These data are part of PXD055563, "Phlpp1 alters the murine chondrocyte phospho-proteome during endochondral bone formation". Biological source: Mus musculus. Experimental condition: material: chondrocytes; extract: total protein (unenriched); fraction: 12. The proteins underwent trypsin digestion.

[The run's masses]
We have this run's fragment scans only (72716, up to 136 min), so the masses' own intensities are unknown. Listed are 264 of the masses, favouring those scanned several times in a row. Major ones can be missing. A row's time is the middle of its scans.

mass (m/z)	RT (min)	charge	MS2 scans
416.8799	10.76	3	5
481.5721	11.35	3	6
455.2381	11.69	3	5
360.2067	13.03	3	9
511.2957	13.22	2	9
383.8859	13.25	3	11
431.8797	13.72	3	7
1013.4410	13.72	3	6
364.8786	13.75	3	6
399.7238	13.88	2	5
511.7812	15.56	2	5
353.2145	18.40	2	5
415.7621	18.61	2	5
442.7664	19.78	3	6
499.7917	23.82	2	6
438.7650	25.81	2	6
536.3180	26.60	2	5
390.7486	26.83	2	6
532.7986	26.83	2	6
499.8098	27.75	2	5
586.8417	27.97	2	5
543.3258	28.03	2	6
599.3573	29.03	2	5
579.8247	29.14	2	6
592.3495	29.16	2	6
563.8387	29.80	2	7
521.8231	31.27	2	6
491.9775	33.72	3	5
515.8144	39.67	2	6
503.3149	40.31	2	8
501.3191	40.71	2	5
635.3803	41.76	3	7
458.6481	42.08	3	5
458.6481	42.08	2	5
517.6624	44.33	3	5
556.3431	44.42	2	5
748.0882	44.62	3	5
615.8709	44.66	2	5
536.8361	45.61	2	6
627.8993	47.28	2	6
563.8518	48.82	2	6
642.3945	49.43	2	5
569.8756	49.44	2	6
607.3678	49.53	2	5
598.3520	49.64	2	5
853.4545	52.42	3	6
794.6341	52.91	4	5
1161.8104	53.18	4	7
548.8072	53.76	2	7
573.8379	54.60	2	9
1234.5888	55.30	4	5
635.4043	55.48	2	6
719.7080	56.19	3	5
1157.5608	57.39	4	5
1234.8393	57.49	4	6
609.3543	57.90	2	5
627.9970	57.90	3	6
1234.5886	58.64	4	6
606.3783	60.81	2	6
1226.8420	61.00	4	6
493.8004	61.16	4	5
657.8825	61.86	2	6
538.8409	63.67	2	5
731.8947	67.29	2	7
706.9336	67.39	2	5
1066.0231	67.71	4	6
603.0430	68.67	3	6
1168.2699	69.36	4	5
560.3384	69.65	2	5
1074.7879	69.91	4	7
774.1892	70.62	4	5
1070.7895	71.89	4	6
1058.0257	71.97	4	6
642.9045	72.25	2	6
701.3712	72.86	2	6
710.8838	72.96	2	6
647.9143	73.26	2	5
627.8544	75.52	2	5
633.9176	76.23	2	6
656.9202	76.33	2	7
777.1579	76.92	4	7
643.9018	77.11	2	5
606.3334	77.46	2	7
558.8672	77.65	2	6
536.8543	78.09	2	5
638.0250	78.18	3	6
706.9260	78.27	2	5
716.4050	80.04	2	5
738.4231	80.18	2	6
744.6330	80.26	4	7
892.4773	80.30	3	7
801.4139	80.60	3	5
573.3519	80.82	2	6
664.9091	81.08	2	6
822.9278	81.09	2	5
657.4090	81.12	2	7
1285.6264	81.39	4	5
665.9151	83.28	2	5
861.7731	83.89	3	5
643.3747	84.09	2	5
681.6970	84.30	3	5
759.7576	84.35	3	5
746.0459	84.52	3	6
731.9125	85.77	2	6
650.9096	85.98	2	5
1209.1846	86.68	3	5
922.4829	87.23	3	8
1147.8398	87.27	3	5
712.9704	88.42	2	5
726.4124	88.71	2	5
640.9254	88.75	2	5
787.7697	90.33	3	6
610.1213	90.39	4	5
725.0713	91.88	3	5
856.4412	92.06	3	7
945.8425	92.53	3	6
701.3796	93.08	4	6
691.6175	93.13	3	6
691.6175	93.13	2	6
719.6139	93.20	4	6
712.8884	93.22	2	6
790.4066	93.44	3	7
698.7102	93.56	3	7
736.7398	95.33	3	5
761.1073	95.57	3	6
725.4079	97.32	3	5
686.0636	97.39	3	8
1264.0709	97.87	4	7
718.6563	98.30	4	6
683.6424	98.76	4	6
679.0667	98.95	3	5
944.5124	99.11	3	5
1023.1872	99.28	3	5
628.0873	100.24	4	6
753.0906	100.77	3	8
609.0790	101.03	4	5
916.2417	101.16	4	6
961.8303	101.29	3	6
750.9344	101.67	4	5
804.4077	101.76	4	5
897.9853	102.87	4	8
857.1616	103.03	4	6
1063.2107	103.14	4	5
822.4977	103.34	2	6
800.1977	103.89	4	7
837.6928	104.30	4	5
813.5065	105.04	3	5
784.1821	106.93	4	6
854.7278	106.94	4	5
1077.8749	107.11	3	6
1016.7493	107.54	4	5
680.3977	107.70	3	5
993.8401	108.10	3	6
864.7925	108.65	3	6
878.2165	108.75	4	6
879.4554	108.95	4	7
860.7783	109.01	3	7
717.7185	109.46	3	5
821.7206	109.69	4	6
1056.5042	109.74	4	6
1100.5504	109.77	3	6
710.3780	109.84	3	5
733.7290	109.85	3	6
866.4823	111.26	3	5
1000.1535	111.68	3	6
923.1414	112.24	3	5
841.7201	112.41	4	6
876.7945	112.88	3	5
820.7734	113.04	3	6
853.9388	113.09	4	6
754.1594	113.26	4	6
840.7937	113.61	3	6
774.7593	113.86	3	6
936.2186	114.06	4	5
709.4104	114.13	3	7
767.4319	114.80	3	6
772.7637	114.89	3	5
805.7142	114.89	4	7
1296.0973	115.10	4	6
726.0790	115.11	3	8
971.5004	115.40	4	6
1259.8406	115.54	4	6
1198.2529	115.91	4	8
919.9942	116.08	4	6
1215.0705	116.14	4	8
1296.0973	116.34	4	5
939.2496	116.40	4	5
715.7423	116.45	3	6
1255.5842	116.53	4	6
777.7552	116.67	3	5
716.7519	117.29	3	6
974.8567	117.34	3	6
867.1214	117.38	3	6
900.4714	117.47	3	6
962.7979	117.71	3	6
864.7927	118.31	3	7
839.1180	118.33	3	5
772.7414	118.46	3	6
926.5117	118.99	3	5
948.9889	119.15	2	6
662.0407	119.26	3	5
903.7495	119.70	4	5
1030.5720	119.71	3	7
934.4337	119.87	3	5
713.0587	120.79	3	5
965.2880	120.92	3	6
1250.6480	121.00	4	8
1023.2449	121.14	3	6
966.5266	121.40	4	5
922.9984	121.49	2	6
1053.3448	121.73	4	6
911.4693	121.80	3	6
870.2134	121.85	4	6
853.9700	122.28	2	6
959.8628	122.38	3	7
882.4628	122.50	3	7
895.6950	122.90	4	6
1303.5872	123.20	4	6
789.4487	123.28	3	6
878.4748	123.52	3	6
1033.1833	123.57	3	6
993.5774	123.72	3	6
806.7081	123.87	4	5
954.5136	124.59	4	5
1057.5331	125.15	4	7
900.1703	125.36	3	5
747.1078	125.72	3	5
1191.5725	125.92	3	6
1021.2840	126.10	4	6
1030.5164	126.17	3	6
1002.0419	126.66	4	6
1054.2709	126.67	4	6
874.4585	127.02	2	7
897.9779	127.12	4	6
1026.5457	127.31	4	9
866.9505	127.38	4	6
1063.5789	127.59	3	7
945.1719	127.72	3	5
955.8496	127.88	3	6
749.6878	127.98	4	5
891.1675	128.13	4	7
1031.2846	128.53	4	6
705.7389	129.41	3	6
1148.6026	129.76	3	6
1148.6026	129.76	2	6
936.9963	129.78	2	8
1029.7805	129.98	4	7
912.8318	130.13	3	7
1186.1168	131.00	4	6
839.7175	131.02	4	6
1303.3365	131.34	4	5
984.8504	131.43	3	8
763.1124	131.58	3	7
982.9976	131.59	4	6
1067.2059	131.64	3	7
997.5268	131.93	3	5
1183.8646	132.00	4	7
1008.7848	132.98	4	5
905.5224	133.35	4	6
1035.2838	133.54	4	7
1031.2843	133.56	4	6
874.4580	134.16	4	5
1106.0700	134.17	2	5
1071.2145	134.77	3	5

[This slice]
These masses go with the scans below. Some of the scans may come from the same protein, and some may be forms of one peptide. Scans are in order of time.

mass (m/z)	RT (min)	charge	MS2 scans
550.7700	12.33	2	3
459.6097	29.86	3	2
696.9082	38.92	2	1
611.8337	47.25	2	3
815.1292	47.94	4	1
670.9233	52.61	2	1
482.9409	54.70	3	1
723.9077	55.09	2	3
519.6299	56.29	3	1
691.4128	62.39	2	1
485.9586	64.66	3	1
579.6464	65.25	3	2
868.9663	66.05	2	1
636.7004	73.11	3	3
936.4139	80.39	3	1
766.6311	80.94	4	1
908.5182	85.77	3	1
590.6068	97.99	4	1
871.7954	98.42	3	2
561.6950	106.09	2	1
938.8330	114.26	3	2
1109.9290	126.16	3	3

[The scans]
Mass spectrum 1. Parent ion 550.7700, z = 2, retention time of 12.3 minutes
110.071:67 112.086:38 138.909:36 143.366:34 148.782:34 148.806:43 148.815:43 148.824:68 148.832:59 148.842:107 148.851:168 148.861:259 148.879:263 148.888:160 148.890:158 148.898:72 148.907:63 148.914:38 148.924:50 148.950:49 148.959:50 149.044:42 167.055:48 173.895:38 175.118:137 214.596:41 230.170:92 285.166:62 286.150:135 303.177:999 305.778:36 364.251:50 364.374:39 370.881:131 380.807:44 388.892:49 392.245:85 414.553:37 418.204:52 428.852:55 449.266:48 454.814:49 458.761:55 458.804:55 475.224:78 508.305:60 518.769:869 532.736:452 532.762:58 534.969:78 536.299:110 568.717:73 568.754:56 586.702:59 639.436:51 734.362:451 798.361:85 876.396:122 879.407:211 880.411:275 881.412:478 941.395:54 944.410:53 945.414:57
Putative peptide: (+304.21)-SGSM(+15.99)DQR [almost certain, 98%]
Source protein: 1-phosphatidylinositol 4,5-bisphosphate phosphodiesterase delta-1 (Plcd1, Q8R3B1)
Fragment annotation:
110.071 67 ?
112.086 38 immonium R-NH3
138.909 36 ?
143.366 34 ?
148.782 34 ?
148.806 43 ?
148.815 43 ?
148.824 68 ?
148.832 59 ?
148.842 107 ?
148.851 168 ?
148.861 259 ?
148.879 263 ?
148.888 160 ?
148.890 158 ?
148.898 72 ?
148.907 63 ?
148.914 38 ?
148.924 50 ?
148.950 49 ?
148.959 50 ?
149.044 42 ?
167.055 48 ?
173.895 38 ?
175.118 137 y1
214.596 41 ?
230.170 92 ?
285.166 62 y2-H2O
286.150 135 y2-NH3
303.177 999 y2
305.778 36 ?
364.251 50 a1
364.374 39 ?
370.881 131 ?
380.807 44 ?
388.892 49 ?
392.245 85 b1
414.553 37 ?
418.204 52 y3
428.852 55 ?
449.266 48 b2
454.814 49 ?
458.761 55 ?
458.804 55 ?
475.224 78 ?
508.305 60 a3
518.769 869 precursor-CH4SO^2
532.736 452 ?
532.762 58 ?
534.969 78 ?
536.299 110 b3
568.717 73 ?
568.754 56 ?
586.702 59 ?
639.436 51 ?
734.362 451 b5-CH4SO
798.361 85 b5
876.396 122 ?
879.407 211 ?
880.411 275 ?
881.412 478 ?
941.395 54 ?
944.410 53 ?
945.414 57 ?

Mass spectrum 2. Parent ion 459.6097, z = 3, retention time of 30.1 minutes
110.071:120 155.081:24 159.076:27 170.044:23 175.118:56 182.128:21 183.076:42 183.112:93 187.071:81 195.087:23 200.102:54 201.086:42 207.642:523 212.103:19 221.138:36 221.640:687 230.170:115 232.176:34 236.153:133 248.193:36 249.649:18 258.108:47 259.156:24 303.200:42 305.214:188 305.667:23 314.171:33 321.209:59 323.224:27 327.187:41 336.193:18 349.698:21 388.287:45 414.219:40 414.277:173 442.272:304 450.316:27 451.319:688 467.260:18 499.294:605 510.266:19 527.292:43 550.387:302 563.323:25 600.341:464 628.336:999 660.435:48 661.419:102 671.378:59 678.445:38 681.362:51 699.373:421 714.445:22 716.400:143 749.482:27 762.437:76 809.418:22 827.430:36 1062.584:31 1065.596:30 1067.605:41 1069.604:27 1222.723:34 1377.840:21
Putative peptide: (+304.21)-HGEAQVK(+304.21) [almost certain, 99%]
Source protein: Phosphoglycerate mutase 1 (Pgam1, Q9DBJ1)
Fragment annotation:
110.071 120 immonium H
155.081 24 ?
159.076 27 GE-CO internal
170.044 23 ?
175.118 56 ?
182.128 21 ?
183.076 42 EA-H2O internal
183.112 93 ?
187.071 81 GE internal
195.087 23 ?
200.102 54 AQ internal
201.086 42 EA internal
207.642 523 ?
212.103 19 ?
221.138 36 ?
221.640 687 b1^2
230.170 115 ?
232.176 34 ?
236.153 133 ?
248.193 36 ?
249.649 18 ?
258.108 47 GEA internal
259.156 24 ?
303.200 42 ?
305.214 188 tag ion
305.667 23 b3-H2O^2
314.171 33 ?
321.209 59 ?
323.224 27 ?
327.187 41 ?
336.193 18 ?
349.698 21 ?
388.287 45 ?
414.219 40 b5^2
414.277 173 a1
442.272 304 b1
450.316 27 ?
451.319 688 y1
467.260 18 ?
499.294 605 b2
510.266 19 ?
527.292 43 ?
550.387 302 y2
563.323 25 ?
600.341 464 a3
628.336 999 b3
660.435 48 y3-H2O
661.419 102 y3-NH3
671.378 59 a4
678.445 38 y3
681.362 51 b4-H2O
699.373 421 b4
714.445 22 ?
716.400 143 ?
749.482 27 y4
762.437 76 ?
809.418 22 b5-H2O
827.430 36 b5
1062.584 31 ?
1065.596 30 ?
1067.605 41 ?
1069.604 27 ?
1222.723 34 ?
1377.840 21 ?

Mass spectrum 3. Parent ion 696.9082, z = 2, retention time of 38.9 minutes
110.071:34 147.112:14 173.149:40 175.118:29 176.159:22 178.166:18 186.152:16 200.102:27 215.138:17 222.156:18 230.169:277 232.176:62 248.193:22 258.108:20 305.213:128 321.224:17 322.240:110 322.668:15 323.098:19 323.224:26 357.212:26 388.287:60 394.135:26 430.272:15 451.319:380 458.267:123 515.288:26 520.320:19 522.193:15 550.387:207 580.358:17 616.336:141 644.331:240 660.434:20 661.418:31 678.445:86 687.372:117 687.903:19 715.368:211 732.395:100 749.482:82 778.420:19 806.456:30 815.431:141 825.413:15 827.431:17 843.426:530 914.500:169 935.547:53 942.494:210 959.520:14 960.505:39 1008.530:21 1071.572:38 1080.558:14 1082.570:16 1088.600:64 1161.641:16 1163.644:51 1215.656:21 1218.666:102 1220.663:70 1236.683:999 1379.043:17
Relative to scan 2, the neutral mass is about 15.99 Da heavier. Shared peaks include that scan's y1, y2, y3 and y4. Moved by the same mass: scan 2's b1 to 458.27, b2 to 515.29, b3 to 644.33, b4 to 715.37, b5 to 843.43.
Putative peptide: (+304.21)-H(+15.99)GEAQVK(+304.21) [highly likely, 90%]
Source protein: Phosphoglycerate mutase 1 (Pgam1, Q9DBJ1)
Fragment annotation:
110.071 34 immonium H
147.112 14 ?
173.149 40 ?
175.118 29 ?
176.159 22 ?
178.166 18 ?
186.152 16 ?
200.102 27 AQ internal
215.138 17 ?
222.156 18 ?
230.169 277 ?
232.176 62 ?
248.193 22 ?
258.108 20 GEA internal
305.213 128 tag ion
321.224 17 ?
322.240 110 ?
322.668 15 ?
323.098 19 ?
323.224 26 ?
357.212 26 ?
388.287 60 ?
394.135 26 ?
430.272 15 a1
451.319 380 y1
458.267 123 b1
515.288 26 b2
520.320 19 ?
522.193 15 ?
550.387 207 y2
580.358 17 ?
616.336 141 a3
644.331 240 b3
660.434 20 y3-H2O
661.418 31 y3-NH3
678.445 86 y3
687.372 117 a4
687.903 19 precursor-H2O^2
715.368 211 b4
732.395 100 ?
749.482 82 y4
778.420 19 ?
806.456 30 ?
815.431 141 a5
825.413 15 b5-H2O
827.431 17 ?
843.426 530 b5
914.500 169 a6
935.547 53 y6
942.494 210 b6
959.520 14 ?
960.505 39 ?
1008.530 21 ?
1071.572 38 ?
1080.558 14 ?
1082.570 16 ?
1088.600 64 ?
1161.641 16 ?
1163.644 51 ?
1215.656 21 ?
1218.666 102 ?
1220.663 70 ?
1236.683 999 ?
1379.043 17 ?

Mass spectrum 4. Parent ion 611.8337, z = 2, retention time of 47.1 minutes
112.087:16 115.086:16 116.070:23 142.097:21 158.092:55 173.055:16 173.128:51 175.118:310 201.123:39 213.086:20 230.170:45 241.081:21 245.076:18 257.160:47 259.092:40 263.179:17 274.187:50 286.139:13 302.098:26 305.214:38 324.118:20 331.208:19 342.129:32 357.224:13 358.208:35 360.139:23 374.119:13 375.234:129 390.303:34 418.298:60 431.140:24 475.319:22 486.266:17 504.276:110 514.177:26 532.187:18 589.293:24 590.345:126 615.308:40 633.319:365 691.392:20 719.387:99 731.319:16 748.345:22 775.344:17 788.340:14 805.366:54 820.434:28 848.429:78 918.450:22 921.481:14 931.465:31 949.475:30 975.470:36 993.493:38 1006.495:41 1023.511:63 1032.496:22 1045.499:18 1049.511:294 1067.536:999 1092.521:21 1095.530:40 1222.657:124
Putative peptide: (+304.21)-LGDEETVR [almost certain, 99%]
Source protein: Phosphoglycerate mutase 1 (Pgam1, Q9DBJ1) (or a close relative)
Fragment annotation:
112.087 16 immonium R-NH3
115.086 16 ?
116.070 23 ?
142.097 21 ?
158.092 55 y1-NH3
173.055 16 GD internal
173.128 51 TV-CO internal
175.118 310 y1
201.123 39 TV internal
213.086 20 ?
230.170 45 ?
241.081 21 EE-H2O internal
245.076 18 DE internal
257.160 47 y2-NH3
259.092 40 EE internal
263.179 17 ?
274.187 50 y2
286.139 13 ?
302.098 26 GDE internal
305.214 38 tag ion
324.118 20 ?
331.208 19 ?
342.129 32 EET-H2O internal
357.224 13 y3-H2O
358.208 35 y3-NH3
360.139 23 EET internal
374.119 13 DEE internal
375.234 129 y3
390.303 34 a1
418.298 60 b1
431.140 24 GDEE internal
475.319 22 b2
486.266 17 y4-H2O
504.276 110 y4
514.177 26 ?
532.187 18 ?
589.293 24 ?
590.345 126 b3
615.308 40 y5-H2O
633.319 365 y5
691.392 20 a4
719.387 99 b4
731.319 16 y6-NH3
748.345 22 y6
775.344 17 ?
788.340 14 y7-NH3
805.366 54 y7
820.434 28 a5
848.429 78 b5
918.450 22 ?
921.481 14 a6
931.465 31 b6-H2O
949.475 30 b6
975.470 36 ?
993.493 38 ?
1006.495 41 ?
1023.511 63 ?
1032.496 22 ?
1045.499 18 ?
1049.511 294 ?
1067.536 999 ?
1092.521 21 ?
1095.530 40 ?
1222.657 124 precursor

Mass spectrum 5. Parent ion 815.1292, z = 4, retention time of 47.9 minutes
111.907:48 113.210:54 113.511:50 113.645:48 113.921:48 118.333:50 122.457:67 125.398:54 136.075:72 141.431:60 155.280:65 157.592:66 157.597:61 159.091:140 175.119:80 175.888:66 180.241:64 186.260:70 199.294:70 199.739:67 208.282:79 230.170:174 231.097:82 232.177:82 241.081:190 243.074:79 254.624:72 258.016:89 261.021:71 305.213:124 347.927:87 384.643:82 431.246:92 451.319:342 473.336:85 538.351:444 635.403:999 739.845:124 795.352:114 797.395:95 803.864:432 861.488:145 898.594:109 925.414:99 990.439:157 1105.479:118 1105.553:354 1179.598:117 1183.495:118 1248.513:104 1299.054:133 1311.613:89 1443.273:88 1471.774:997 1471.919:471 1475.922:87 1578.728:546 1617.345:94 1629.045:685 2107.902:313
Putative peptide: (+304.21)-RREDEDEENEWGEEEEEQPSK(+304.21) [highly likely, 90%]
Source protein: Spliceosome associated factor 3, U4/U6 recycling protein (Sart3, Q9JLI8)
Fragment annotation:
111.907 48 ?
113.210 54 ?
113.511 50 ?
113.645 48 ?
113.921 48 ?
118.333 50 ?
122.457 67 ?
125.398 54 ?
136.075 72 ?
141.431 60 ?
155.280 65 ?
157.592 66 ?
157.597 61 ?
159.091 140 immonium W
175.119 80 ?
175.888 66 ?
180.241 64 ?
186.260 70 ?
199.294 70 ?
199.739 67 ?
208.282 79 ?
230.170 174 ?
231.097 82 ?
232.177 82 ?
241.081 190 ?
243.074 79 ?
254.624 72 ?
258.016 89 ?
261.021 71 ?
305.213 124 tag ion
347.927 87 ?
384.643 82 ?
431.246 92 b4^2
451.319 342 y1
473.336 85 ?
538.351 444 y2
635.403 999 y3
739.845 124 ?
795.352 114 b10-NH3^2
797.395 95 ?
803.864 432 b10^2
861.488 145 b4
898.594 109 ?
925.414 99 b12^2
990.439 157 ?
1105.479 118 ?
1105.553 354 b6
1179.598 117 ?
1183.495 118 b16^2
1248.513 104 ?
1299.054 133 ?
1311.613 89 ?
1443.273 88 ?
1471.774 997 ?
1471.919 471 ?
1475.922 87 ?
1578.728 546 ?
1617.345 94 ?
1629.045 685 ?
2107.902 313 b14

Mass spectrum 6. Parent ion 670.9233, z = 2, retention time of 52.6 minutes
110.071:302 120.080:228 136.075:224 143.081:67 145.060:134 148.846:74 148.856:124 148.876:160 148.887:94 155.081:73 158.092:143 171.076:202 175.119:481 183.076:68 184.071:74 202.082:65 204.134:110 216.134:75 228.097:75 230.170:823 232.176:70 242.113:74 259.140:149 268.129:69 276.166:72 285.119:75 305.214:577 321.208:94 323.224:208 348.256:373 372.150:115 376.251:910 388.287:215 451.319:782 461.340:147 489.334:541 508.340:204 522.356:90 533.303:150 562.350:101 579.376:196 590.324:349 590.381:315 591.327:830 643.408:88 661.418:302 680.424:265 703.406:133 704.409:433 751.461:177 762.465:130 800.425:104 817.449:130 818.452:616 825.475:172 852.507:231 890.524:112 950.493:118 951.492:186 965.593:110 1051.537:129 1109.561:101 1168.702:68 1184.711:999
Putative peptide: no confident match

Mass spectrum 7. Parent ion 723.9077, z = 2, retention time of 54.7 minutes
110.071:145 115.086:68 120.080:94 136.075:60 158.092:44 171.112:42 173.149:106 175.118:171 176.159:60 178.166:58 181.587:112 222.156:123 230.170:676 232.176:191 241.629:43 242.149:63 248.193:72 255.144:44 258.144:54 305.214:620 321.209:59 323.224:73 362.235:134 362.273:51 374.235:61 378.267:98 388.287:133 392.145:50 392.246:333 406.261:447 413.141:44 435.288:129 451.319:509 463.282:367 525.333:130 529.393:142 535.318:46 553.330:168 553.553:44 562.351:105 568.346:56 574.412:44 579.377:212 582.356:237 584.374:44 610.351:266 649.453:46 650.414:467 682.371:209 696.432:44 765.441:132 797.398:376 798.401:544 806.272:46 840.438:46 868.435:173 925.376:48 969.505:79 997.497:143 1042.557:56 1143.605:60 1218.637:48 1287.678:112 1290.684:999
Putative peptide: (+304.21)-TFEDAQK(+304.21) [almost certain, 99%]
Source protein: RNA polymerase II-associated factor 1 homolog (Paf1, Q8K2T8)
Fragment annotation:
110.071 145 ?
115.086 68 ?
120.080 94 immonium F
136.075 60 ?
158.092 44 ?
171.112 42 ?
173.149 106 ?
175.118 171 ?
176.159 60 ?
178.166 58 ?
181.587 112 ?
222.156 123 ?
230.170 676 ?
232.176 191 ?
241.629 43 ?
242.149 63 ?
248.193 72 ?
255.144 44 ?
258.144 54 ?
305.214 620 tag ion
321.209 59 ?
323.224 73 ?
362.235 134 ?
362.273 51 ?
374.235 61 ?
378.267 98 a1
388.287 133 ?
392.145 50 FED internal
392.246 333 ?
406.261 447 b1
413.141 44 ?
435.288 129 ?
451.319 509 y1
463.282 367 ?
525.333 130 a2
529.393 142 ?
535.318 46 b2-H2O
553.330 168 b2
553.553 44 ?
562.351 105 y2-NH3
568.346 56 ?
574.412 44 ?
579.377 212 y2
582.356 237 ?
584.374 44 ?
610.351 266 ?
649.453 46 ?
650.414 467 y3
682.371 209 b3
696.432 44 ?
765.441 132 y4
797.398 376 b4
798.401 544 ?
806.272 46 ?
840.438 46 a5
868.435 173 b5
925.376 48 ?
969.505 79 ?
997.497 143 ?
1042.557 56 ?
1143.605 60 ?
1218.637 48 ?
1287.678 112 ?
1290.684 999 ?

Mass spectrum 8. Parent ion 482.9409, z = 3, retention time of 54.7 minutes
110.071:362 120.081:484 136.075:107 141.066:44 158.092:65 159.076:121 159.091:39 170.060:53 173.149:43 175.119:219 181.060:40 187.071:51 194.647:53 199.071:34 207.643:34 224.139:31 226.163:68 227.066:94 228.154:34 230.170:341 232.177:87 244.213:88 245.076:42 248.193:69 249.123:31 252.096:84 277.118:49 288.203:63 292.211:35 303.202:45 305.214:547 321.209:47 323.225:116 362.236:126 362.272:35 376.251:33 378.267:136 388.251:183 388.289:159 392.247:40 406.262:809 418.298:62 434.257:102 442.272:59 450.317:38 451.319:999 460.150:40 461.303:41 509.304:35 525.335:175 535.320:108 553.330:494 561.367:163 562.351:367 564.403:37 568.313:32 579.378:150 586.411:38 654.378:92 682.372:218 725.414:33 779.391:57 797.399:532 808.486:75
Same neutral mass as scan 7, at another charge and at about the same time. The peaks in common include scan 7's b1, b2, b3, b4, y1 and y2.
Putative peptide: (+304.21)-TFEDAQK(+304.21) [almost certain, 99%]
Source protein: RNA polymerase II-associated factor 1 homolog (Paf1, Q8K2T8)
Fragment annotation:
110.071 362 ?
120.081 484 immonium F
136.075 107 ?
141.066 44 ?
158.092 65 ?
159.076 121 DA-CO internal
159.091 39 ?
170.060 53 ?
173.149 43 ?
175.119 219 ?
181.060 40 ?
187.071 51 DA internal
194.647 53 ?
199.071 34 ?
207.643 34 ?
224.139 31 ?
226.163 68 y1^2
227.066 94 ED-H2O internal
228.154 34 ?
230.170 341 ?
232.177 87 ?
244.213 88 ?
245.076 42 ED internal
248.193 69 ?
249.123 31 FE-CO internal
252.096 84 ?
277.118 49 FE internal
288.203 63 ?
292.211 35 ?
303.202 45 ?
305.214 547 tag ion
321.209 47 ?
323.225 116 ?
362.236 126 ?
362.272 35 ?
376.251 33 ?
378.267 136 a1
388.251 183 ?
388.289 159 ?
392.247 40 ?
406.262 809 b1
418.298 62 ?
434.257 102 ?
442.272 59 ?
450.317 38 ?
451.319 999 y1
460.150 40 ?
461.303 41 ?
509.304 35 ?
525.335 175 a2
535.320 108 b2-H2O
553.330 494 b2
561.367 163 y2-H2O
562.351 367 y2-NH3
564.403 37 ?
568.313 32 ?
579.378 150 y2
586.411 38 ?
654.378 92 a3
682.372 218 b3
725.414 33 ?
779.391 57 b4-H2O
797.399 532 b4
808.486 75 ?

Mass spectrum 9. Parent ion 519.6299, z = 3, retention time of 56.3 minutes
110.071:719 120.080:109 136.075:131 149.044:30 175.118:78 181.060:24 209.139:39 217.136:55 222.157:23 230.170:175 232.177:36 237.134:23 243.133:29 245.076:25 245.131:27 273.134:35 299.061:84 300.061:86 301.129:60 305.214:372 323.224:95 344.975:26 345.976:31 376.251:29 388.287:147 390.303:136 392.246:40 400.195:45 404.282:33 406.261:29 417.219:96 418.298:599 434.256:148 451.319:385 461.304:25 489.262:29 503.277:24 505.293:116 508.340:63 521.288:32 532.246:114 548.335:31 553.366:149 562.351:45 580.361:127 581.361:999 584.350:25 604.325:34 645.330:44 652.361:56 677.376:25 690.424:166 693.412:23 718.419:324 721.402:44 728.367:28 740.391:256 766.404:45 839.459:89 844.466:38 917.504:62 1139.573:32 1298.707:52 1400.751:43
Putative peptide: (+304.21)-LYHVC(+57.02)EK(+304.21) [almost certain, 99%]
Source protein: Villin-like protein (Vill, Q91YD6)
Fragment annotation:
110.071 719 immonium H
120.080 109 ?
136.075 131 immonium Y
149.044 30 ?
175.118 78 ?
181.060 24 ?
209.139 39 HV-CO internal
217.136 55 ?
222.157 23 ?
230.170 175 ?
232.177 36 ?
237.134 23 HV internal
243.133 29 ?
245.076 25 ?
245.131 27 ?
273.134 35 YH-CO internal
299.061 84 ?
300.061 86 ?
301.129 60 YH internal
305.214 372 tag ion
323.224 95 ?
344.975 26 ?
345.976 31 ?
376.251 29 ?
388.287 147 ?
390.303 136 a1
392.246 40 ?
400.195 45 YHV internal
404.282 33 ?
406.261 29 ?
417.219 96 ?
418.298 599 b1
434.256 148 ?
451.319 385 y1
461.304 25 ?
489.262 29 b5^2
503.277 24 ?
505.293 116 ?
508.340 63 ?
521.288 32 ?
532.246 114 ?
548.335 31 ?
553.366 149 a2
562.351 45 y2-H2O
580.361 127 y2
581.361 999 b2
584.350 25 ?
604.325 34 ?
645.330 44 ?
652.361 56 ?
677.376 25 ?
690.424 166 a3
693.412 23 ?
718.419 324 b3
721.402 44 ?
728.367 28 ?
740.391 256 y3
766.404 45 ?
839.459 89 y4
844.466 38 ?
917.504 62 ?
1139.573 32 y6
1298.707 52 ?
1400.751 43 ?

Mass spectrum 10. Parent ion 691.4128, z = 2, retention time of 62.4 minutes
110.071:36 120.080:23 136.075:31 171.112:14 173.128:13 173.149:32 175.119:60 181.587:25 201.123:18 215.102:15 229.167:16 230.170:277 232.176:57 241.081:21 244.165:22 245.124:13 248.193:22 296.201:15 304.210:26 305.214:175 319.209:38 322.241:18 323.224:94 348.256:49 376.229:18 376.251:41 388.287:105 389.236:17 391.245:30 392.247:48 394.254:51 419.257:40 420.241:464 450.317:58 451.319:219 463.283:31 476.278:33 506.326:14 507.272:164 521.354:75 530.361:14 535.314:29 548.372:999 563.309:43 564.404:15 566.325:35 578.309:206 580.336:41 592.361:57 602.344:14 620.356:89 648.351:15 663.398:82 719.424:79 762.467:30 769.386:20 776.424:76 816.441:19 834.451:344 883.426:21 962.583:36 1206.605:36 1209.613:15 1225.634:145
Putative peptide: (+304.21)-N(+0.98)SIVDPK(+304.21) [almost certain, 99%]
Source protein: 1-phosphatidylinositol 4,5-bisphosphate phosphodiesterase delta-1 (Plcd1, Q8R3B1)
Fragment annotation:
110.071 36 ?
120.080 23 ?
136.075 31 ?
171.112 14 ?
173.128 13 SI-CO internal
173.149 32 ?
175.119 60 ?
181.587 25 ?
201.123 18 SI internal
215.102 15 VD internal
229.167 16 ?
230.170 277 ?
232.176 57 ?
241.081 21 ?
244.165 22 ?
245.124 13 ?
248.193 22 ?
296.201 15 ?
304.210 26 ?
305.214 175 tag ion
319.209 38 ?
322.241 18 ?
323.224 94 ?
348.256 49 ?
376.229 18 ?
376.251 41 ?
388.287 105 ?
389.236 17 ?
391.245 30 ?
392.247 48 a1
394.254 51 ?
419.257 40 ?
420.241 464 b1
450.317 58 ?
451.319 219 y1
463.283 31 ?
476.278 33 ?
506.326 14 ?
507.272 164 b2
521.354 75 ?
530.361 14 y2-H2O
535.314 29 ?
548.372 999 y2
563.309 43 ?
564.404 15 ?
566.325 35 ?
578.309 206 ?
580.336 41 ?
592.361 57 a3
602.344 14 b3-H2O
620.356 89 b3
648.351 15 ?
663.398 82 y3
719.424 79 b4
762.467 30 y4
769.386 20 ?
776.424 76 ?
816.441 19 b5-H2O
834.451 344 b5
883.426 21 ?
962.583 36 y6
1206.605 36 ?
1209.613 15 ?
1225.634 145 ?

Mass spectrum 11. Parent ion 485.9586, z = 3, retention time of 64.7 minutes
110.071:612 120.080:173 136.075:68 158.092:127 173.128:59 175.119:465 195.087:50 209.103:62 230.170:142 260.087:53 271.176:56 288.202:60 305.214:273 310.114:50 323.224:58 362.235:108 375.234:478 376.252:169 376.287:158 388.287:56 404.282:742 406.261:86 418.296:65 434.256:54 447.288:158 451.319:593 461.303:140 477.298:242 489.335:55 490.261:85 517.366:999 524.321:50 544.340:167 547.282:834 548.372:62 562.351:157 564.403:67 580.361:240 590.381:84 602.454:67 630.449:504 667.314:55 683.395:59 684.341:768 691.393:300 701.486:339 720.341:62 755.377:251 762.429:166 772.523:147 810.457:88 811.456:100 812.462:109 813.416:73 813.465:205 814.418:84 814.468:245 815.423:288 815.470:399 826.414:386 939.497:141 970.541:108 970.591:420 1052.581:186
Putative peptide: (+304.21)-VLIAAHGN(+0.98)SLR [almost certain, 99%]
Source protein: Phosphoglycerate mutase 1 (Pgam1, Q9DBJ1) (or a close relative)
Fragment annotation:
110.071 612 immonium H
120.080 173 ?
136.075 68 ?
158.092 127 y1-NH3
173.128 59 ?
175.119 465 y1
195.087 50 HG internal
209.103 62 AH internal
230.170 142 ?
260.087 53 GN(+0.98)S internal
271.176 56 y2-NH3
288.202 60 y2
305.214 273 tag ion
310.114 50 HGN(+0.98) internal
323.224 58 ?
362.235 108 ?
375.234 478 y3
376.252 169 ?
376.287 158 a1
388.287 56 ?
404.282 742 b1
406.261 86 ?
418.296 65 ?
434.256 54 ?
447.288 158 ?
451.319 593 ?
461.303 140 ?
477.298 242 ?
489.335 55 ?
490.261 85 y4
517.366 999 b2
524.321 50 ?
544.340 167 ?
547.282 834 y5
548.372 62 ?
562.351 157 ?
564.403 67 ?
580.361 240 ?
590.381 84 ?
602.454 67 a3
630.449 504 b3
667.314 55 y6-NH3
683.395 59 ?
684.341 768 y6
691.393 300 ?
701.486 339 b4
720.341 62 ?
755.377 251 y7
762.429 166 ?
772.523 147 b5
810.457 88 ?
811.456 100 ?
812.462 109 ?
813.416 73 ?
813.465 205 ?
814.418 84 ?
814.468 245 ?
815.423 288 ?
815.470 399 ?
826.414 386 y8
939.497 141 y9
970.541 108 ?
970.591 420 ?
1052.581 186 y10

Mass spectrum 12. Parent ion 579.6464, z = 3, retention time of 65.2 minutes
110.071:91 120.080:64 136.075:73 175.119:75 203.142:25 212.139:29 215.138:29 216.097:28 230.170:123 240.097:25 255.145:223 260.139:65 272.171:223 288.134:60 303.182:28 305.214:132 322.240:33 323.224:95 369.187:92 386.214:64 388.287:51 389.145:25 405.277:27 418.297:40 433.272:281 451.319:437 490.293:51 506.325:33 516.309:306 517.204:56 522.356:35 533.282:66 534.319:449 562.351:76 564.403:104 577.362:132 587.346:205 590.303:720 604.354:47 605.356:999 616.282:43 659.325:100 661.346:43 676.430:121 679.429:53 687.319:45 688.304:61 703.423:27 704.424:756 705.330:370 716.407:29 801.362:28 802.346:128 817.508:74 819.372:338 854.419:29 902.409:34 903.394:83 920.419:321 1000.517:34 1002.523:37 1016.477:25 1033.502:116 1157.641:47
Putative peptide: (+304.21)-QTAVITNN(+0.98)GFNPR [almost certain, 99%]
Source protein: 1-phosphatidylinositol 4,5-bisphosphate phosphodiesterase delta-1 (Plcd1, Q8R3B1)
Fragment annotation:
110.071 91 ?
120.080 64 immonium F
136.075 73 ?
175.119 75 y1
203.142 25 ?
212.139 29 ?
215.138 29 IT internal
216.097 28 TN internal
230.170 123 ?
240.097 25 ?
255.145 223 y2-NH3
260.139 65 ?
272.171 223 y2
288.134 60 ?
303.182 28 ?
305.214 132 tag ion
322.240 33 ?
323.224 95 ?
369.187 92 y3-NH3
386.214 64 y3
388.287 51 ?
389.145 25 ?
405.277 27 a1
418.297 40 ?
433.272 281 b1
451.319 437 ?
490.293 51 ?
506.325 33 a2
516.309 306 b2-H2O
517.204 56 ?
522.356 35 ?
533.282 66 y4
534.319 449 b2
562.351 76 ?
564.403 104 ?
577.362 132 a3
587.346 205 b3-H2O
590.303 720 y5
604.354 47 ?
605.356 999 b3
616.282 43 ?
659.325 100 ?
661.346 43 ?
676.430 121 a4
679.429 53 ?
687.319 45 ?
688.304 61 y6-NH3
703.423 27 ?
704.424 756 b4
705.330 370 y6
716.407 29 ?
801.362 28 ?
802.346 128 y7-NH3
817.508 74 b5
819.372 338 y7
854.419 29 ?
902.409 34 y8-H2O
903.394 83 y8-NH3
920.419 321 y8
1000.517 34 ?
1002.523 37 ?
1016.477 25 y9-NH3
1033.502 116 y9
1157.641 47 ?

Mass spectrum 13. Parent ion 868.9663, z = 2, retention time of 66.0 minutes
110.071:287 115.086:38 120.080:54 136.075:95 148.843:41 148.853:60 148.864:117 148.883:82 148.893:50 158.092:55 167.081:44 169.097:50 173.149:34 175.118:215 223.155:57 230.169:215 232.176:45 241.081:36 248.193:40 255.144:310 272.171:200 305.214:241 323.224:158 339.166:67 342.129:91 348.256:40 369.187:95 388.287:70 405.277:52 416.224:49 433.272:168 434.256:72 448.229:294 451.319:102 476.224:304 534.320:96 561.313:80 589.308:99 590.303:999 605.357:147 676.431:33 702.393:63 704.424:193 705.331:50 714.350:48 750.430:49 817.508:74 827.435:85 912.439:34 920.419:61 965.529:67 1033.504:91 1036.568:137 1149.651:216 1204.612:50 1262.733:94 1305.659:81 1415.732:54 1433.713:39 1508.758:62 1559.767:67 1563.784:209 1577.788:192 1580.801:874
The same neutral mass as scan 12, at another charge. Recurring here: that scan's b4, b5, y1, y2, y5, y6, y8 and y9.
Putative peptide: (+304.21)-QTAVITNN(+0.98)GFNPR [almost certain, 99%]
Source protein: 1-phosphatidylinositol 4,5-bisphosphate phosphodiesterase delta-1 (Plcd1, Q8R3B1)
Fragment annotation:
110.071 287 ?
115.086 38 ?
120.080 54 immonium F
136.075 95 ?
148.843 41 ?
148.853 60 ?
148.864 117 ?
148.883 82 ?
148.893 50 ?
158.092 55 y1-NH3
167.081 44 ?
169.097 50 ?
173.149 34 ?
175.118 215 y1
223.155 57 ?
230.169 215 ?
232.176 45 ?
241.081 36 ?
248.193 40 ?
255.144 310 y2-NH3
272.171 200 y2
305.214 241 tag ion
323.224 158 ?
339.166 67 ?
342.129 91 ?
348.256 40 ?
369.187 95 y3-NH3
388.287 70 ?
405.277 52 a1
416.224 49 ?
433.272 168 b1
434.256 72 ?
448.229 294 ?
451.319 102 ?
476.224 304 ?
534.320 96 b2
561.313 80 ?
589.308 99 ?
590.303 999 y5
605.357 147 b3
676.431 33 a4
702.393 63 ?
704.424 193 b4
705.331 50 y6
714.350 48 ?
750.430 49 ?
817.508 74 b5
827.435 85 ?
912.439 34 ?
920.419 61 y8
965.529 67 ?
1033.504 91 y9
1036.568 137 ?
1149.651 216 ?
1204.612 50 ?
1262.733 94 ?
1305.659 81 ?
1415.732 54 ?
1433.713 39 ?
1508.758 62 ?
1559.767 67 ?
1563.784 209 ?
1577.788 192 ?
1580.801 874 ?

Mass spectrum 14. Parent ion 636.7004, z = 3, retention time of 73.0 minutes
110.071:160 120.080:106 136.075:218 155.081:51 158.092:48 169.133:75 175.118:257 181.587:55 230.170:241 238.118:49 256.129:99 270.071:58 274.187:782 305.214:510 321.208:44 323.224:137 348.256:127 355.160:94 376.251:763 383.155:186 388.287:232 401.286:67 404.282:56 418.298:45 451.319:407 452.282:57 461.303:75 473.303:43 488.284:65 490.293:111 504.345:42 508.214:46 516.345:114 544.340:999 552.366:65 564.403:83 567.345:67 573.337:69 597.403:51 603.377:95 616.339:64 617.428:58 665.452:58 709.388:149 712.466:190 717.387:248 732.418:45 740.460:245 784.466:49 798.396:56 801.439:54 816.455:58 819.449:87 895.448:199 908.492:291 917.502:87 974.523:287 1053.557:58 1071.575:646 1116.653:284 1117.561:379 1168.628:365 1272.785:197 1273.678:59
Putative peptide: (+304.21)-APAPVPPGTVTQVDVR [almost certain, 99%]
Source protein: Epidermal growth factor receptor kinase substrate 8 (Eps8, Q08509)
Fragment annotation:
110.071 160 ?
120.080 106 ?
136.075 218 ?
155.081 51 PG internal
158.092 48 y1-NH3
169.133 75 ?
175.118 257 y1
181.587 55 ?
230.170 241 ?
238.118 49 PGT-H2O internal
256.129 99 PGT internal
270.071 58 ?
274.187 782 y2
305.214 510 tag ion
321.208 44 ?
323.224 137 ?
348.256 127 a1
355.160 94 ?
376.251 763 b1
383.155 186 ?
388.287 232 ?
401.286 67 ?
404.282 56 ?
418.298 45 ?
451.319 407 ?
452.282 57 ?
461.303 75 ?
473.303 43 b2
488.284 65 y4
490.293 111 ?
504.345 42 ?
508.214 46 ?
516.345 114 a3
544.340 999 b3
552.366 65 ?
564.403 83 ?
567.345 67 ?
573.337 69 ?
597.403 51 ?
603.377 95 ?
616.339 64 y5
617.428 58 ?
665.452 58 ?
709.388 149 y14-H2O^2
712.466 190 a5
717.387 248 y6
732.418 45 ?
740.460 245 b5
784.466 49 ?
798.396 56 ?
801.439 54 ?
816.455 58 y7
819.449 87 ?
895.448 199 ?
908.492 291 ?
917.502 87 y8
974.523 287 y9
1053.557 58 y10-H2O
1071.575 646 y10
1116.653 284 ?
1117.561 379 ?
1168.628 365 y11
1272.785 197 ?
1273.678 59 ?

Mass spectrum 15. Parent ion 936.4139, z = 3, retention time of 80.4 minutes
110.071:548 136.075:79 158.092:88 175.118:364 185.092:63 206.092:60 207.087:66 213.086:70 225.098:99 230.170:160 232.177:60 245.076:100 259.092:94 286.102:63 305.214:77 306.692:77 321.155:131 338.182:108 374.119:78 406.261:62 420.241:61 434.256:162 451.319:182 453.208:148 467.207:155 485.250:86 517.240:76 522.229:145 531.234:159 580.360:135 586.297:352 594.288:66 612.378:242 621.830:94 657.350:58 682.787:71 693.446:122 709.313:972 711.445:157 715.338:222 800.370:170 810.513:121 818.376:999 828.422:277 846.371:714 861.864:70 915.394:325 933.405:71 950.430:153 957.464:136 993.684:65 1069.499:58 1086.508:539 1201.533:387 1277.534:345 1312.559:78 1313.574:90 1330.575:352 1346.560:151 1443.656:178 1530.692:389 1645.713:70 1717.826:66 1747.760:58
Putative peptide: (+304.21)-EC(+57.02)DHSQTDSLEDEEIETFYR [almost certain, 99%]
Source protein: 1-phosphatidylinositol 4,5-bisphosphate phosphodiesterase delta-1 (Plcd1, Q8R3B1)
Fragment annotation:
110.071 548 immonium H
136.075 79 immonium Y
158.092 88 y1-NH3
175.118 364 y1
185.092 63 ?
206.092 60 ?
207.087 66 HS-H2O internal
213.086 70 ?
225.098 99 HS internal
230.170 160 ?
232.177 60 ?
245.076 100 ED internal
259.092 94 EE internal
286.102 63 ?
305.214 77 tag ion
306.692 77 ?
321.155 131 y2-NH3
338.182 108 y2
374.119 78 EDE internal
406.261 62 a1
420.241 61 ?
434.256 162 b1
451.319 182 ?
453.208 148 ?
467.207 155 b5^2
485.250 86 y3
517.240 76 ?
522.229 145 b6-H2O^2
531.234 159 b6^2
580.360 135 ?
586.297 352 y4
594.288 66 b2
612.378 242 ?
621.830 94 ?
657.350 58 ?
682.787 71 b9^2
693.446 122 ?
709.313 972 b3
711.445 157 ?
715.338 222 y5
800.370 170 ?
810.513 121 ?
818.376 999 a4
828.422 277 y6
846.371 714 b4
861.864 70 ?
915.394 325 b5-H2O
933.405 71 b5
950.430 153 ?
957.464 136 y7
993.684 65 ?
1069.499 58 ?
1086.508 539 y8
1201.533 387 y9
1277.534 345 b8
1312.559 78 y10-H2O
1313.574 90 ?
1330.575 352 y10
1346.560 151 b9-H2O
1443.656 178 y11
1530.692 389 y12
1645.713 70 y13
1717.826 66 ?
1747.760 58 ?

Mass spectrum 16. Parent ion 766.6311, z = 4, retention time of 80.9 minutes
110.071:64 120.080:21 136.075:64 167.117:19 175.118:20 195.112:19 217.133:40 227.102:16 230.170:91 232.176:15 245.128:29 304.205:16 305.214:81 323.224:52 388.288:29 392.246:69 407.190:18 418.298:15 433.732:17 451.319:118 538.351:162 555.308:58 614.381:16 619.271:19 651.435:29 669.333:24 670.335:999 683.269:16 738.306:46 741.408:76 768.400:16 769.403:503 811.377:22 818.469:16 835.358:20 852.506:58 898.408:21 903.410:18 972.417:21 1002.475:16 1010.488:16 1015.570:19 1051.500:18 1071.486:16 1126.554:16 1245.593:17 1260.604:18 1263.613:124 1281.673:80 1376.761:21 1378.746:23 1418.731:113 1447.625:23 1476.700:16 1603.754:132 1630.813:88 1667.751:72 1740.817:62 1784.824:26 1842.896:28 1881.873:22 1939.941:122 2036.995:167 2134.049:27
Putative peptide: (+304.21)-SYDVPPPPM(+15.99)EPDHPFYSNISK(+304.21) with a sodium ion in place of a proton (+21.982 Da); the site is not settled [about even, 55%]; or (+304.21)-SYDVPPPP(+15.99)MEPDHPFYSNISK(+304.21) with a sodium ion in place of a proton (+21.982 Da) (unlocalised) [less likely, 25%]
Source protein: Phosphoglycerate mutase 1 (Pgam1, Q9DBJ1), if the peptide is right
Fragment annotation (first sequence):
110.071 64 immonium H
120.080 21 immonium F
136.075 64 immonium Y
167.117 19 PP-CO internal
175.118 20 ?
195.112 19 PP internal
217.133 40 PF-CO internal
227.102 16 EP internal
230.170 91 ?
232.176 15 ?
245.128 29 PF internal
304.205 16 ?
305.214 81 tag ion
323.224 52 ?
388.288 29 ?
392.246 69 b1
407.190 18 ?
418.298 15 ?
433.732 17 ?
451.319 118 y1
538.351 162 y2
555.308 58 b2
614.381 16 ?
619.271 19 ?
651.435 29 y3
669.333 24 ?
670.335 999 b3
683.269 16 ?
738.306 46 ?
741.408 76 a4
768.400 16 ?
769.403 503 b4
811.377 22 ?
818.469 16 ?
835.358 20 ?
852.506 58 y5
898.408 21 ?
903.410 18 ?
972.417 21 ?
1002.475 16 y14^2
1010.488 16 ?
1015.570 19 y6
1051.500 18 ?
1071.486 16 ?
1126.554 16 ?
1245.593 17 ?
1260.604 18 ?
1263.613 124 ?
1281.673 80 ?
1376.761 21 ?
1378.746 23 y9-H2O
1418.731 113 ?
1447.625 23 ?
1476.700 16 ?
1603.754 132 b12-CH4SO
1630.813 88 y11
1667.751 72 b12
1740.817 62 b13-CH4SO
1784.824 26 ?
1842.896 28 y13-CH4SO
1881.873 22 ?
1939.941 122 y14-CH4SO
2036.995 167 y15-CH4SO
2134.049 27 y16-CH4SO

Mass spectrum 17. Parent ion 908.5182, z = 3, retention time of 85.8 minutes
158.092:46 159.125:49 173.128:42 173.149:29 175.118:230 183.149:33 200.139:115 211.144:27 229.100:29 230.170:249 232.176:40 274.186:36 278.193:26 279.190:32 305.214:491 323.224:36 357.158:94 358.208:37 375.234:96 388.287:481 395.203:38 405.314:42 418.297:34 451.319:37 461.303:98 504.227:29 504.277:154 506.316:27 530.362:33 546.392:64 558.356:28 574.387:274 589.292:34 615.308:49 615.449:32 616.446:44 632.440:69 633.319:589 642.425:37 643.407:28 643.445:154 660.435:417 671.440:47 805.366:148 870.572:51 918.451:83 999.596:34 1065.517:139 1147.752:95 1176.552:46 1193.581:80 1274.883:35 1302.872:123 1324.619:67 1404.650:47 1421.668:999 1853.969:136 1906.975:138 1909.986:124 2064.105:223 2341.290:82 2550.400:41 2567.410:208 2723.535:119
Relative to scan 4, this peptide measures about 1500.88 Da heavier. The peaks in common include scan 4's y1, y2, y3, y4, y5 and y7.
Putative peptide: NLK(+304.21)PIK(+304.21)PMQFLGDEETVR [almost certain, 99%]
Source protein: Phosphoglycerate mutase 1 (Pgam1, Q9DBJ1)
Fragment annotation:
158.092 46 y1-NH3
159.125 49 ?
173.128 42 ?
173.149 29 ?
175.118 230 y1
183.149 33 PI-CO internal
200.139 115 a2
211.144 27 PI internal
229.100 29 PM internal
230.170 249 ?
232.176 40 ?
274.186 36 y2
278.193 26 ?
279.190 32 ?
305.214 491 tag ion
323.224 36 ?
357.158 94 PMQ internal
358.208 37 y3-NH3
375.234 96 y3
388.287 481 ?
395.203 38 ?
405.314 42 ?
418.297 34 ?
451.319 37 ?
461.303 98 ?
504.227 29 PMQF internal
504.277 154 y4
506.316 27 ?
530.362 33 K(+304.21)P internal
546.392 64 LK(+304.21) internal
558.356 28 ?
574.387 274 ?
589.292 34 ?
615.308 49 y5-H2O
615.449 32 ?
616.446 44 ?
632.440 69 a3
633.319 589 y5
642.425 37 b3-H2O
643.407 28 b3-NH3
643.445 154 LK(+304.21)P internal
660.435 417 b3
671.440 47 ?
805.366 148 y7
870.572 51 b5
918.451 83 y8
999.596 34 PIK(+304.21)PMQ internal
1065.517 139 y9
1147.752 95 ?
1176.552 46 y10-NH3
1193.581 80 y10
1274.883 35 a6
1302.872 123 b6
1324.619 67 y11
1404.650 47 y12-NH3
1421.668 999 y12
1853.969 136 y13
1906.975 138 ?
1909.986 124 ?
2064.105 223 y15
2341.290 82 ?
2550.400 41 ?
2567.410 208 ?
2723.535 119 precursor

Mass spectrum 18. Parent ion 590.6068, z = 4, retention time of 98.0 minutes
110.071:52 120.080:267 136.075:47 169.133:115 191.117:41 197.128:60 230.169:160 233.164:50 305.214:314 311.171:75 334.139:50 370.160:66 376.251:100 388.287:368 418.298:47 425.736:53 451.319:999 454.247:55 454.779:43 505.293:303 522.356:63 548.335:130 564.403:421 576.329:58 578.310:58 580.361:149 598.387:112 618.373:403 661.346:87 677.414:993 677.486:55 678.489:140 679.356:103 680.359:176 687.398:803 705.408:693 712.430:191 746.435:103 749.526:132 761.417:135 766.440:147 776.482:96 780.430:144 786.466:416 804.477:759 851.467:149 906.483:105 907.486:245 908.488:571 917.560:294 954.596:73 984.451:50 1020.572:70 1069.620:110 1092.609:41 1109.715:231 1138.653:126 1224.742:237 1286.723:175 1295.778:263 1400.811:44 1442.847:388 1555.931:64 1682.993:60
Putative peptide: (+304.21)-AELSVIFADK(+304.21)PEK(+304.21) [almost certain, 99%]
Source protein: Long-chain-fatty-acid--CoA ligase 1 (Acsl1, P41216)
Fragment annotation:
110.071 52 ?
120.080 267 immonium F
136.075 47 ?
169.133 115 ?
191.117 41 ?
197.128 60 ?
230.169 160 ?
233.164 50 ?
305.214 314 tag ion
311.171 75 ?
334.139 50 FAD internal
370.160 66 ?
376.251 100 b1
388.287 368 ?
418.298 47 ?
425.736 53 ?
451.319 999 y1
454.247 55 ?
454.779 43 ?
505.293 303 b2
522.356 63 ?
548.335 130 DK(+304.21) internal
564.403 421 ?
576.329 58 ?
578.310 58 ?
580.361 149 y2
598.387 112 ?
618.373 403 b3
661.346 87 ?
677.414 993 y3
677.486 55 ?
678.489 140 ?
679.356 103 ?
680.359 176 ?
687.398 803 b4-H2O
705.408 693 b4
712.430 191 ?
746.435 103 ?
749.526 132 ?
761.417 135 ?
766.440 147 FADK(+304.21) internal
776.482 96 a5
780.430 144 ?
786.466 416 b5-H2O
804.477 759 b5
851.467 149 ?
906.483 105 ?
907.486 245 ?
908.488 571 ?
917.560 294 b6
954.596 73 ?
984.451 50 ?
1020.572 70 ?
1069.620 110 ?
1092.609 41 ?
1109.715 231 y4
1138.653 126 ?
1224.742 237 y5
1286.723 175 ?
1295.778 263 y6
1400.811 44 ?
1442.847 388 y7
1555.931 64 y8
1682.993 60 b10
Probable second peptide in the scan: (+304.21)-GTDTVAGIALIK(+304.21) [z=3] - y2 564.40, b3 578.31, y3 677.49, b4 679.36, b7 906.48

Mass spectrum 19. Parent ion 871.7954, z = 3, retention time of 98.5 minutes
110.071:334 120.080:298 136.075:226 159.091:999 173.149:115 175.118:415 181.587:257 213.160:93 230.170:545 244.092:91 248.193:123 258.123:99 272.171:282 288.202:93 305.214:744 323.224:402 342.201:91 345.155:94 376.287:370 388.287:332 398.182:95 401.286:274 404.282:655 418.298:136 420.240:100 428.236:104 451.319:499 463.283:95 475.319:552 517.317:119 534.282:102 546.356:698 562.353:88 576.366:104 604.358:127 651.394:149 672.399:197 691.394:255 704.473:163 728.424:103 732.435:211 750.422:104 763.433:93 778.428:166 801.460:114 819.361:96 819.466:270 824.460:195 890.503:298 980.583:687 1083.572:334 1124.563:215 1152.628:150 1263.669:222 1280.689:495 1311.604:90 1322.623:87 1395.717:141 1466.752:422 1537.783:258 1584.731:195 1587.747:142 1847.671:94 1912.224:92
Putative peptide: (+304.21)-VAAWSAWAADQGDFEK(+304.21)PR [almost certain, 99%]
Source protein: Epidermal growth factor receptor kinase substrate 8 (Eps8, Q08509)
Fragment annotation:
110.071 334 ?
120.080 298 immonium F
136.075 226 ?
159.091 999 immonium W
173.149 115 ?
175.118 415 y1
181.587 257 ?
213.160 93 ?
230.170 545 ?
244.092 91 DQ internal
248.193 123 ?
258.123 99 AW internal
272.171 282 y2
288.202 93 ?
305.214 744 tag ion
323.224 402 ?
342.201 91 ?
345.155 94 AWS internal
376.287 370 a1
388.287 332 ?
398.182 95 ?
401.286 274 ?
404.282 655 b1
418.298 136 ?
420.240 100 ?
428.236 104 ?
451.319 499 ?
463.283 95 ?
475.319 552 b2
517.317 119 ?
534.282 102 ?
546.356 698 b3
562.353 88 EK(+304.21) internal
576.366 104 ?
604.358 127 ?
651.394 149 ?
672.399 197 ?
691.394 255 ?
704.473 163 y3
728.424 103 ?
732.435 211 b4
750.422 104 ?
763.433 93 ?
778.428 166 ?
801.460 114 b5-H2O
819.361 96 ?
819.466 270 b5
824.460 195 ?
890.503 298 b6
980.583 687 y5
1083.572 334 ?
1124.563 215 ?
1152.628 150 y7
1263.669 222 y8-NH3
1280.689 495 y8
1311.604 90 ?
1322.623 87 ?
1395.717 141 y9
1466.752 422 y10
1537.783 258 y11
1584.731 195 ?
1587.747 142 ?
1847.671 94 ?
1912.224 92 ?

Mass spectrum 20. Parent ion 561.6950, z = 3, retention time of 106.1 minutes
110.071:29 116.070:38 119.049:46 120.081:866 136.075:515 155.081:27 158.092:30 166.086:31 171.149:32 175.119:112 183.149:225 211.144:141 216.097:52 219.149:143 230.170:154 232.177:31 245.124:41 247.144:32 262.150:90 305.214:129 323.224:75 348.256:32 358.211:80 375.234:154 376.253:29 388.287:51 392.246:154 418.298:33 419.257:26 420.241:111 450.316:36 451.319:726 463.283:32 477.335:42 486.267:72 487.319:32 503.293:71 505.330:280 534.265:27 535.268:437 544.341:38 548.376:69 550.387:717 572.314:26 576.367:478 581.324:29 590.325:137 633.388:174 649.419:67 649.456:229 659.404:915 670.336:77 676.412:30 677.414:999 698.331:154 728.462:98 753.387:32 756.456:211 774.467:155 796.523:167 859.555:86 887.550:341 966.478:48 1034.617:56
Putative peptide: (+304.21)-SLATPIFVVK(+304.21) [almost certain, 99%]
Source protein: Villin-like protein (Vill, Q91YD6)
Fragment annotation:
110.071 29 ?
116.070 38 ?
119.049 46 ?
120.081 866 immonium F
136.075 515 ?
155.081 27 ?
158.092 30 ?
166.086 31 ?
171.149 32 ?
175.119 112 ?
183.149 225 PI-CO internal
211.144 141 PI internal
216.097 52 ?
219.149 143 FV-CO internal
230.170 154 ?
232.177 31 ?
245.124 41 ?
247.144 32 FV internal
262.150 90 ?
305.214 129 tag ion
323.224 75 ?
348.256 32 ?
358.211 80 PIF internal
375.234 154 ?
376.253 29 ?
388.287 51 ?
392.246 154 b1
418.298 33 ?
419.257 26 ?
420.241 111 ?
450.316 36 ?
451.319 726 y1
463.283 32 ?
477.335 42 a2
486.267 72 ?
487.319 32 b2-H2O
503.293 71 ?
505.330 280 b2
534.265 27 ?
535.268 437 ?
544.341 38 ?
548.376 69 a3
550.387 717 y2
572.314 26 ?
576.367 478 b3
581.324 29 ?
590.325 137 ?
633.388 174 ?
649.419 67 a4
649.456 229 y3
659.404 915 b4-H2O
670.336 77 ?
676.412 30 ?
677.414 999 b4
698.331 154 ?
728.462 98 ?
753.387 32 ?
756.456 211 b5-H2O
774.467 155 b5
796.523 167 y4
859.555 86 a6
887.550 341 b6
966.478 48 ?
1034.617 56 b7

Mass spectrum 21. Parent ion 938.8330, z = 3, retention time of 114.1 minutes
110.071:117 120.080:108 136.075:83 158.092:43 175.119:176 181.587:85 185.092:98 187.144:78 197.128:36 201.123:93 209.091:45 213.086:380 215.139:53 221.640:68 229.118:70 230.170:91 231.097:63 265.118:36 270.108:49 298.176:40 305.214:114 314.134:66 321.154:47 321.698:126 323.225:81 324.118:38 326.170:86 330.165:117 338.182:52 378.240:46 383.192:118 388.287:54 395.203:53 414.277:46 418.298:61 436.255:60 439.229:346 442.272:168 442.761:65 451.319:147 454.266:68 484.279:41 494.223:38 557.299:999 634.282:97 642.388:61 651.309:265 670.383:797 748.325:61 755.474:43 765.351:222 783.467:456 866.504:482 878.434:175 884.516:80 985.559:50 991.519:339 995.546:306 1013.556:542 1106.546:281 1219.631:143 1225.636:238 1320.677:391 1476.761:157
Putative peptide: (+304.21)-HDLLTEPDLGVTIDLINPDTYR [almost certain, 99%]
Source protein: RNA polymerase II-associated factor 1 homolog (Paf1, Q8K2T8)
Fragment annotation:
110.071 117 immonium H
120.080 108 ?
136.075 83 immonium Y
158.092 43 y1-NH3
175.119 176 y1
181.587 85 ?
185.092 98 PD-CO internal
187.144 78 LT-CO internal
197.128 36 LT-H2O internal
201.123 93 VT internal
209.091 45 ?
213.086 380 PD internal
215.139 53 LT internal
221.640 68 b1^2
229.118 70 DL internal
230.170 91 ?
231.097 63 TE internal
265.118 36 TY internal
270.108 49 ?
298.176 40 ?
305.214 114 tag ion
314.134 66 PDT internal
321.154 47 y2-NH3
321.698 126 ?
323.225 81 ?
324.118 38 ?
326.170 86 PDL internal
330.165 117 TID internal
338.182 52 y2
378.240 46 ?
383.192 118 PDLG internal
388.287 54 ?
395.203 53 ?
414.277 46 a1
418.298 61 ?
436.255 60 ?
439.229 346 y3
442.272 168 b1
442.761 65 b5^2
451.319 147 ?
454.266 68 ?
484.279 41 ?
494.223 38 ?
557.299 999 b2
634.282 97 y5-NH3
642.388 61 a3
651.309 265 y5
670.383 797 b3
748.325 61 y6-NH3
755.474 43 a4
765.351 222 y6
783.467 456 b4
866.504 482 b5-H2O
878.434 175 y7
884.516 80 b5
985.559 50 a6
991.519 339 y8
995.546 306 b6-H2O
1013.556 542 b6
1106.546 281 y9
1219.631 143 y10
1225.636 238 b8
1320.677 391 y11
1476.761 157 y13

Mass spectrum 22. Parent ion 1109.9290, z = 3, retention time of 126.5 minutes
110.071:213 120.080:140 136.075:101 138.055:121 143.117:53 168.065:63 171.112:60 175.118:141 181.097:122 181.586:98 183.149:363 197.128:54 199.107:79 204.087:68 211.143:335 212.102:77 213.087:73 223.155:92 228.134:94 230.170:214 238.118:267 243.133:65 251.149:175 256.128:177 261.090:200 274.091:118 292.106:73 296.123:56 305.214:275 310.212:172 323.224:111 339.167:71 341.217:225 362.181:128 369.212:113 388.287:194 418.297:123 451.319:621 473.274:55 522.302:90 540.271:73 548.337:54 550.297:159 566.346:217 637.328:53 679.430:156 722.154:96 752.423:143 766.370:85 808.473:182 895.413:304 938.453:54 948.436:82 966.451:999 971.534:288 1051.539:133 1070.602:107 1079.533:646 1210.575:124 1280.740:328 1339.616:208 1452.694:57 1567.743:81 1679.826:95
Putative peptide: HLEGLSEEAIMELNLPTGIPIVYELDK(+304.21) [almost certain, 99%]
Source protein: Phosphoglycerate mutase 1 (Pgam1, Q9DBJ1)
Fragment annotation:
110.071 213 immonium H
120.080 140 ?
136.075 101 immonium Y
138.055 121 ?
143.117 53 GL-CO internal
168.065 63 ?
171.112 60 GL internal
175.118 141 ?
181.097 122 PT-H2O internal
181.586 98 ?
183.149 363 LP-CO internal
197.128 54 ?
199.107 79 PT internal
204.087 68 ?
211.143 335 LP internal
212.102 77 ?
213.087 73 ?
223.155 92 a2
228.134 94 LN internal
230.170 214 ?
238.118 267 PTG-H2O internal
243.133 65 LE internal
251.149 175 b2
256.128 177 PTG internal
261.090 200 ME internal
274.091 118 ?
292.106 73 ?
296.123 56 ?
305.214 275 tag ion
310.212 172 PIV internal
323.224 111 ?
339.167 71 ?
341.217 225 LNL internal
362.181 128 b3-H2O
369.212 113 LPTG internal
388.287 194 ?
418.297 123 ?
451.319 621 y1
473.274 55 PIVY internal
522.302 90 a5
540.271 73 b10^2
548.337 54 y2-H2O
550.297 159 b5
566.346 217 y2
637.328 53 b6
679.430 156 y3
722.154 96 ?
752.423 143 ?
766.370 85 b7
808.473 182 y4
895.413 304 b8
938.453 54 a9
948.436 82 b9-H2O
966.451 999 b9
971.534 288 y5
1051.539 133 a10
1070.602 107 y6
1079.533 646 b10
1210.575 124 b11
1280.740 328 y8
1339.616 208 b12
1452.694 57 b13
1567.743 81 ?
1679.826 95 b15

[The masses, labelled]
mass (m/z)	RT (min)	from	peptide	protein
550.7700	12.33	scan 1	(+304.21)-SGSM(+15.99)DQR	Plcd1
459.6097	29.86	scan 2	(+304.21)-HGEAQVK(+304.21)	Pgam1
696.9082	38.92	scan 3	(+304.21)-H(+15.99)GEAQVK(+304.21)	Pgam1
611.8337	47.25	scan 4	(+304.21)-LGDEETVR	Pgam1 (or a close relative)
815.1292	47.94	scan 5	(+304.21)-RREDEDEENEWGEEEEEQPSK(+304.21)	Sart3
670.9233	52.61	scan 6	unknown	-
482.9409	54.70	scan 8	(+304.21)-TFEDAQK(+304.21)	Paf1
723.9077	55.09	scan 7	(+304.21)-TFEDAQK(+304.21)	Paf1
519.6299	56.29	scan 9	(+304.21)-LYHVC(+57.02)EK(+304.21)	Vill
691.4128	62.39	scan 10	(+304.21)-N(+0.98)SIVDPK(+304.21)	Plcd1
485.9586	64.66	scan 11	(+304.21)-VLIAAHGN(+0.98)SLR	Pgam1 (or a close relative)
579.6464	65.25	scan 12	(+304.21)-QTAVITNN(+0.98)GFNPR	Plcd1
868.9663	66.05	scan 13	(+304.21)-QTAVITNN(+0.98)GFNPR	Plcd1
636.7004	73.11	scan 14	(+304.21)-APAPVPPGTVTQVDVR	Eps8
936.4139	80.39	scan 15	(+304.21)-EC(+57.02)DHSQTDSLEDEEIETFYR	Plcd1
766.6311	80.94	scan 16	(+304.21)-SYDVPPPPM(+15.99)EPDHPFYSNISK(+304.21) plus a sodium ion in place of a proton (+21.982 Da), site not determined (uncertain)	Pgam1, if the peptide is right
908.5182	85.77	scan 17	NLK(+304.21)PIK(+304.21)PMQFLGDEETVR	Pgam1
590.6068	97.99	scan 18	(+304.21)-AELSVIFADK(+304.21)PEK(+304.21)	Acsl1
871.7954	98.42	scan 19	(+304.21)-VAAWSAWAADQGDFEK(+304.21)PR	Eps8
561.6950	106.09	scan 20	(+304.21)-SLATPIFVVK(+304.21)	Vill
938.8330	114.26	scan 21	(+304.21)-HDLLTEPDLGVTIDLINPDTYR	Paf1
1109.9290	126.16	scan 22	HLEGLSEEAIMELNLPTGIPIVYELDK(+304.21)	Pgam1

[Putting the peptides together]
- Scans 1, 10, 12, 13 and 15: 4 peptides of 1-phosphatidylinositol 4,5-bisphosphate phosphodiesterase delta-1 (Plcd1, Q8R3B1). These scans cover residues 132-138, 187-206, 649-655 and 671-683 of its 756 residues.
- Scans 2, 3, 4, 11, 17 and 22: 5 peptides of Phosphoglycerate mutase 1 (Pgam1, Q9DBJ1). These scans cover residues 107-113, 181-191 and 196-240 of its 254 residues. 2 of the peptides could also come from a close relative. Scan 16 may belong here too.
- Scans 7, 8 and 21: 2 peptides of RNA polymerase II-associated factor 1 homolog (Paf1, Q8K2T8). These scans cover residues 72-93 and 182-188 of its 535 residues.
- Scans 9 and 20: 2 peptides of Villin-like protein (Vill, Q91YD6). These scans cover residues 254-260 and 682-691 of its 859 residues.
- Scans 14 and 19: 2 peptides of Epidermal growth factor receptor kinase substrate 8 (Eps8, Q08509). These scans cover residues 215-230 and 233-250 of its 821 residues.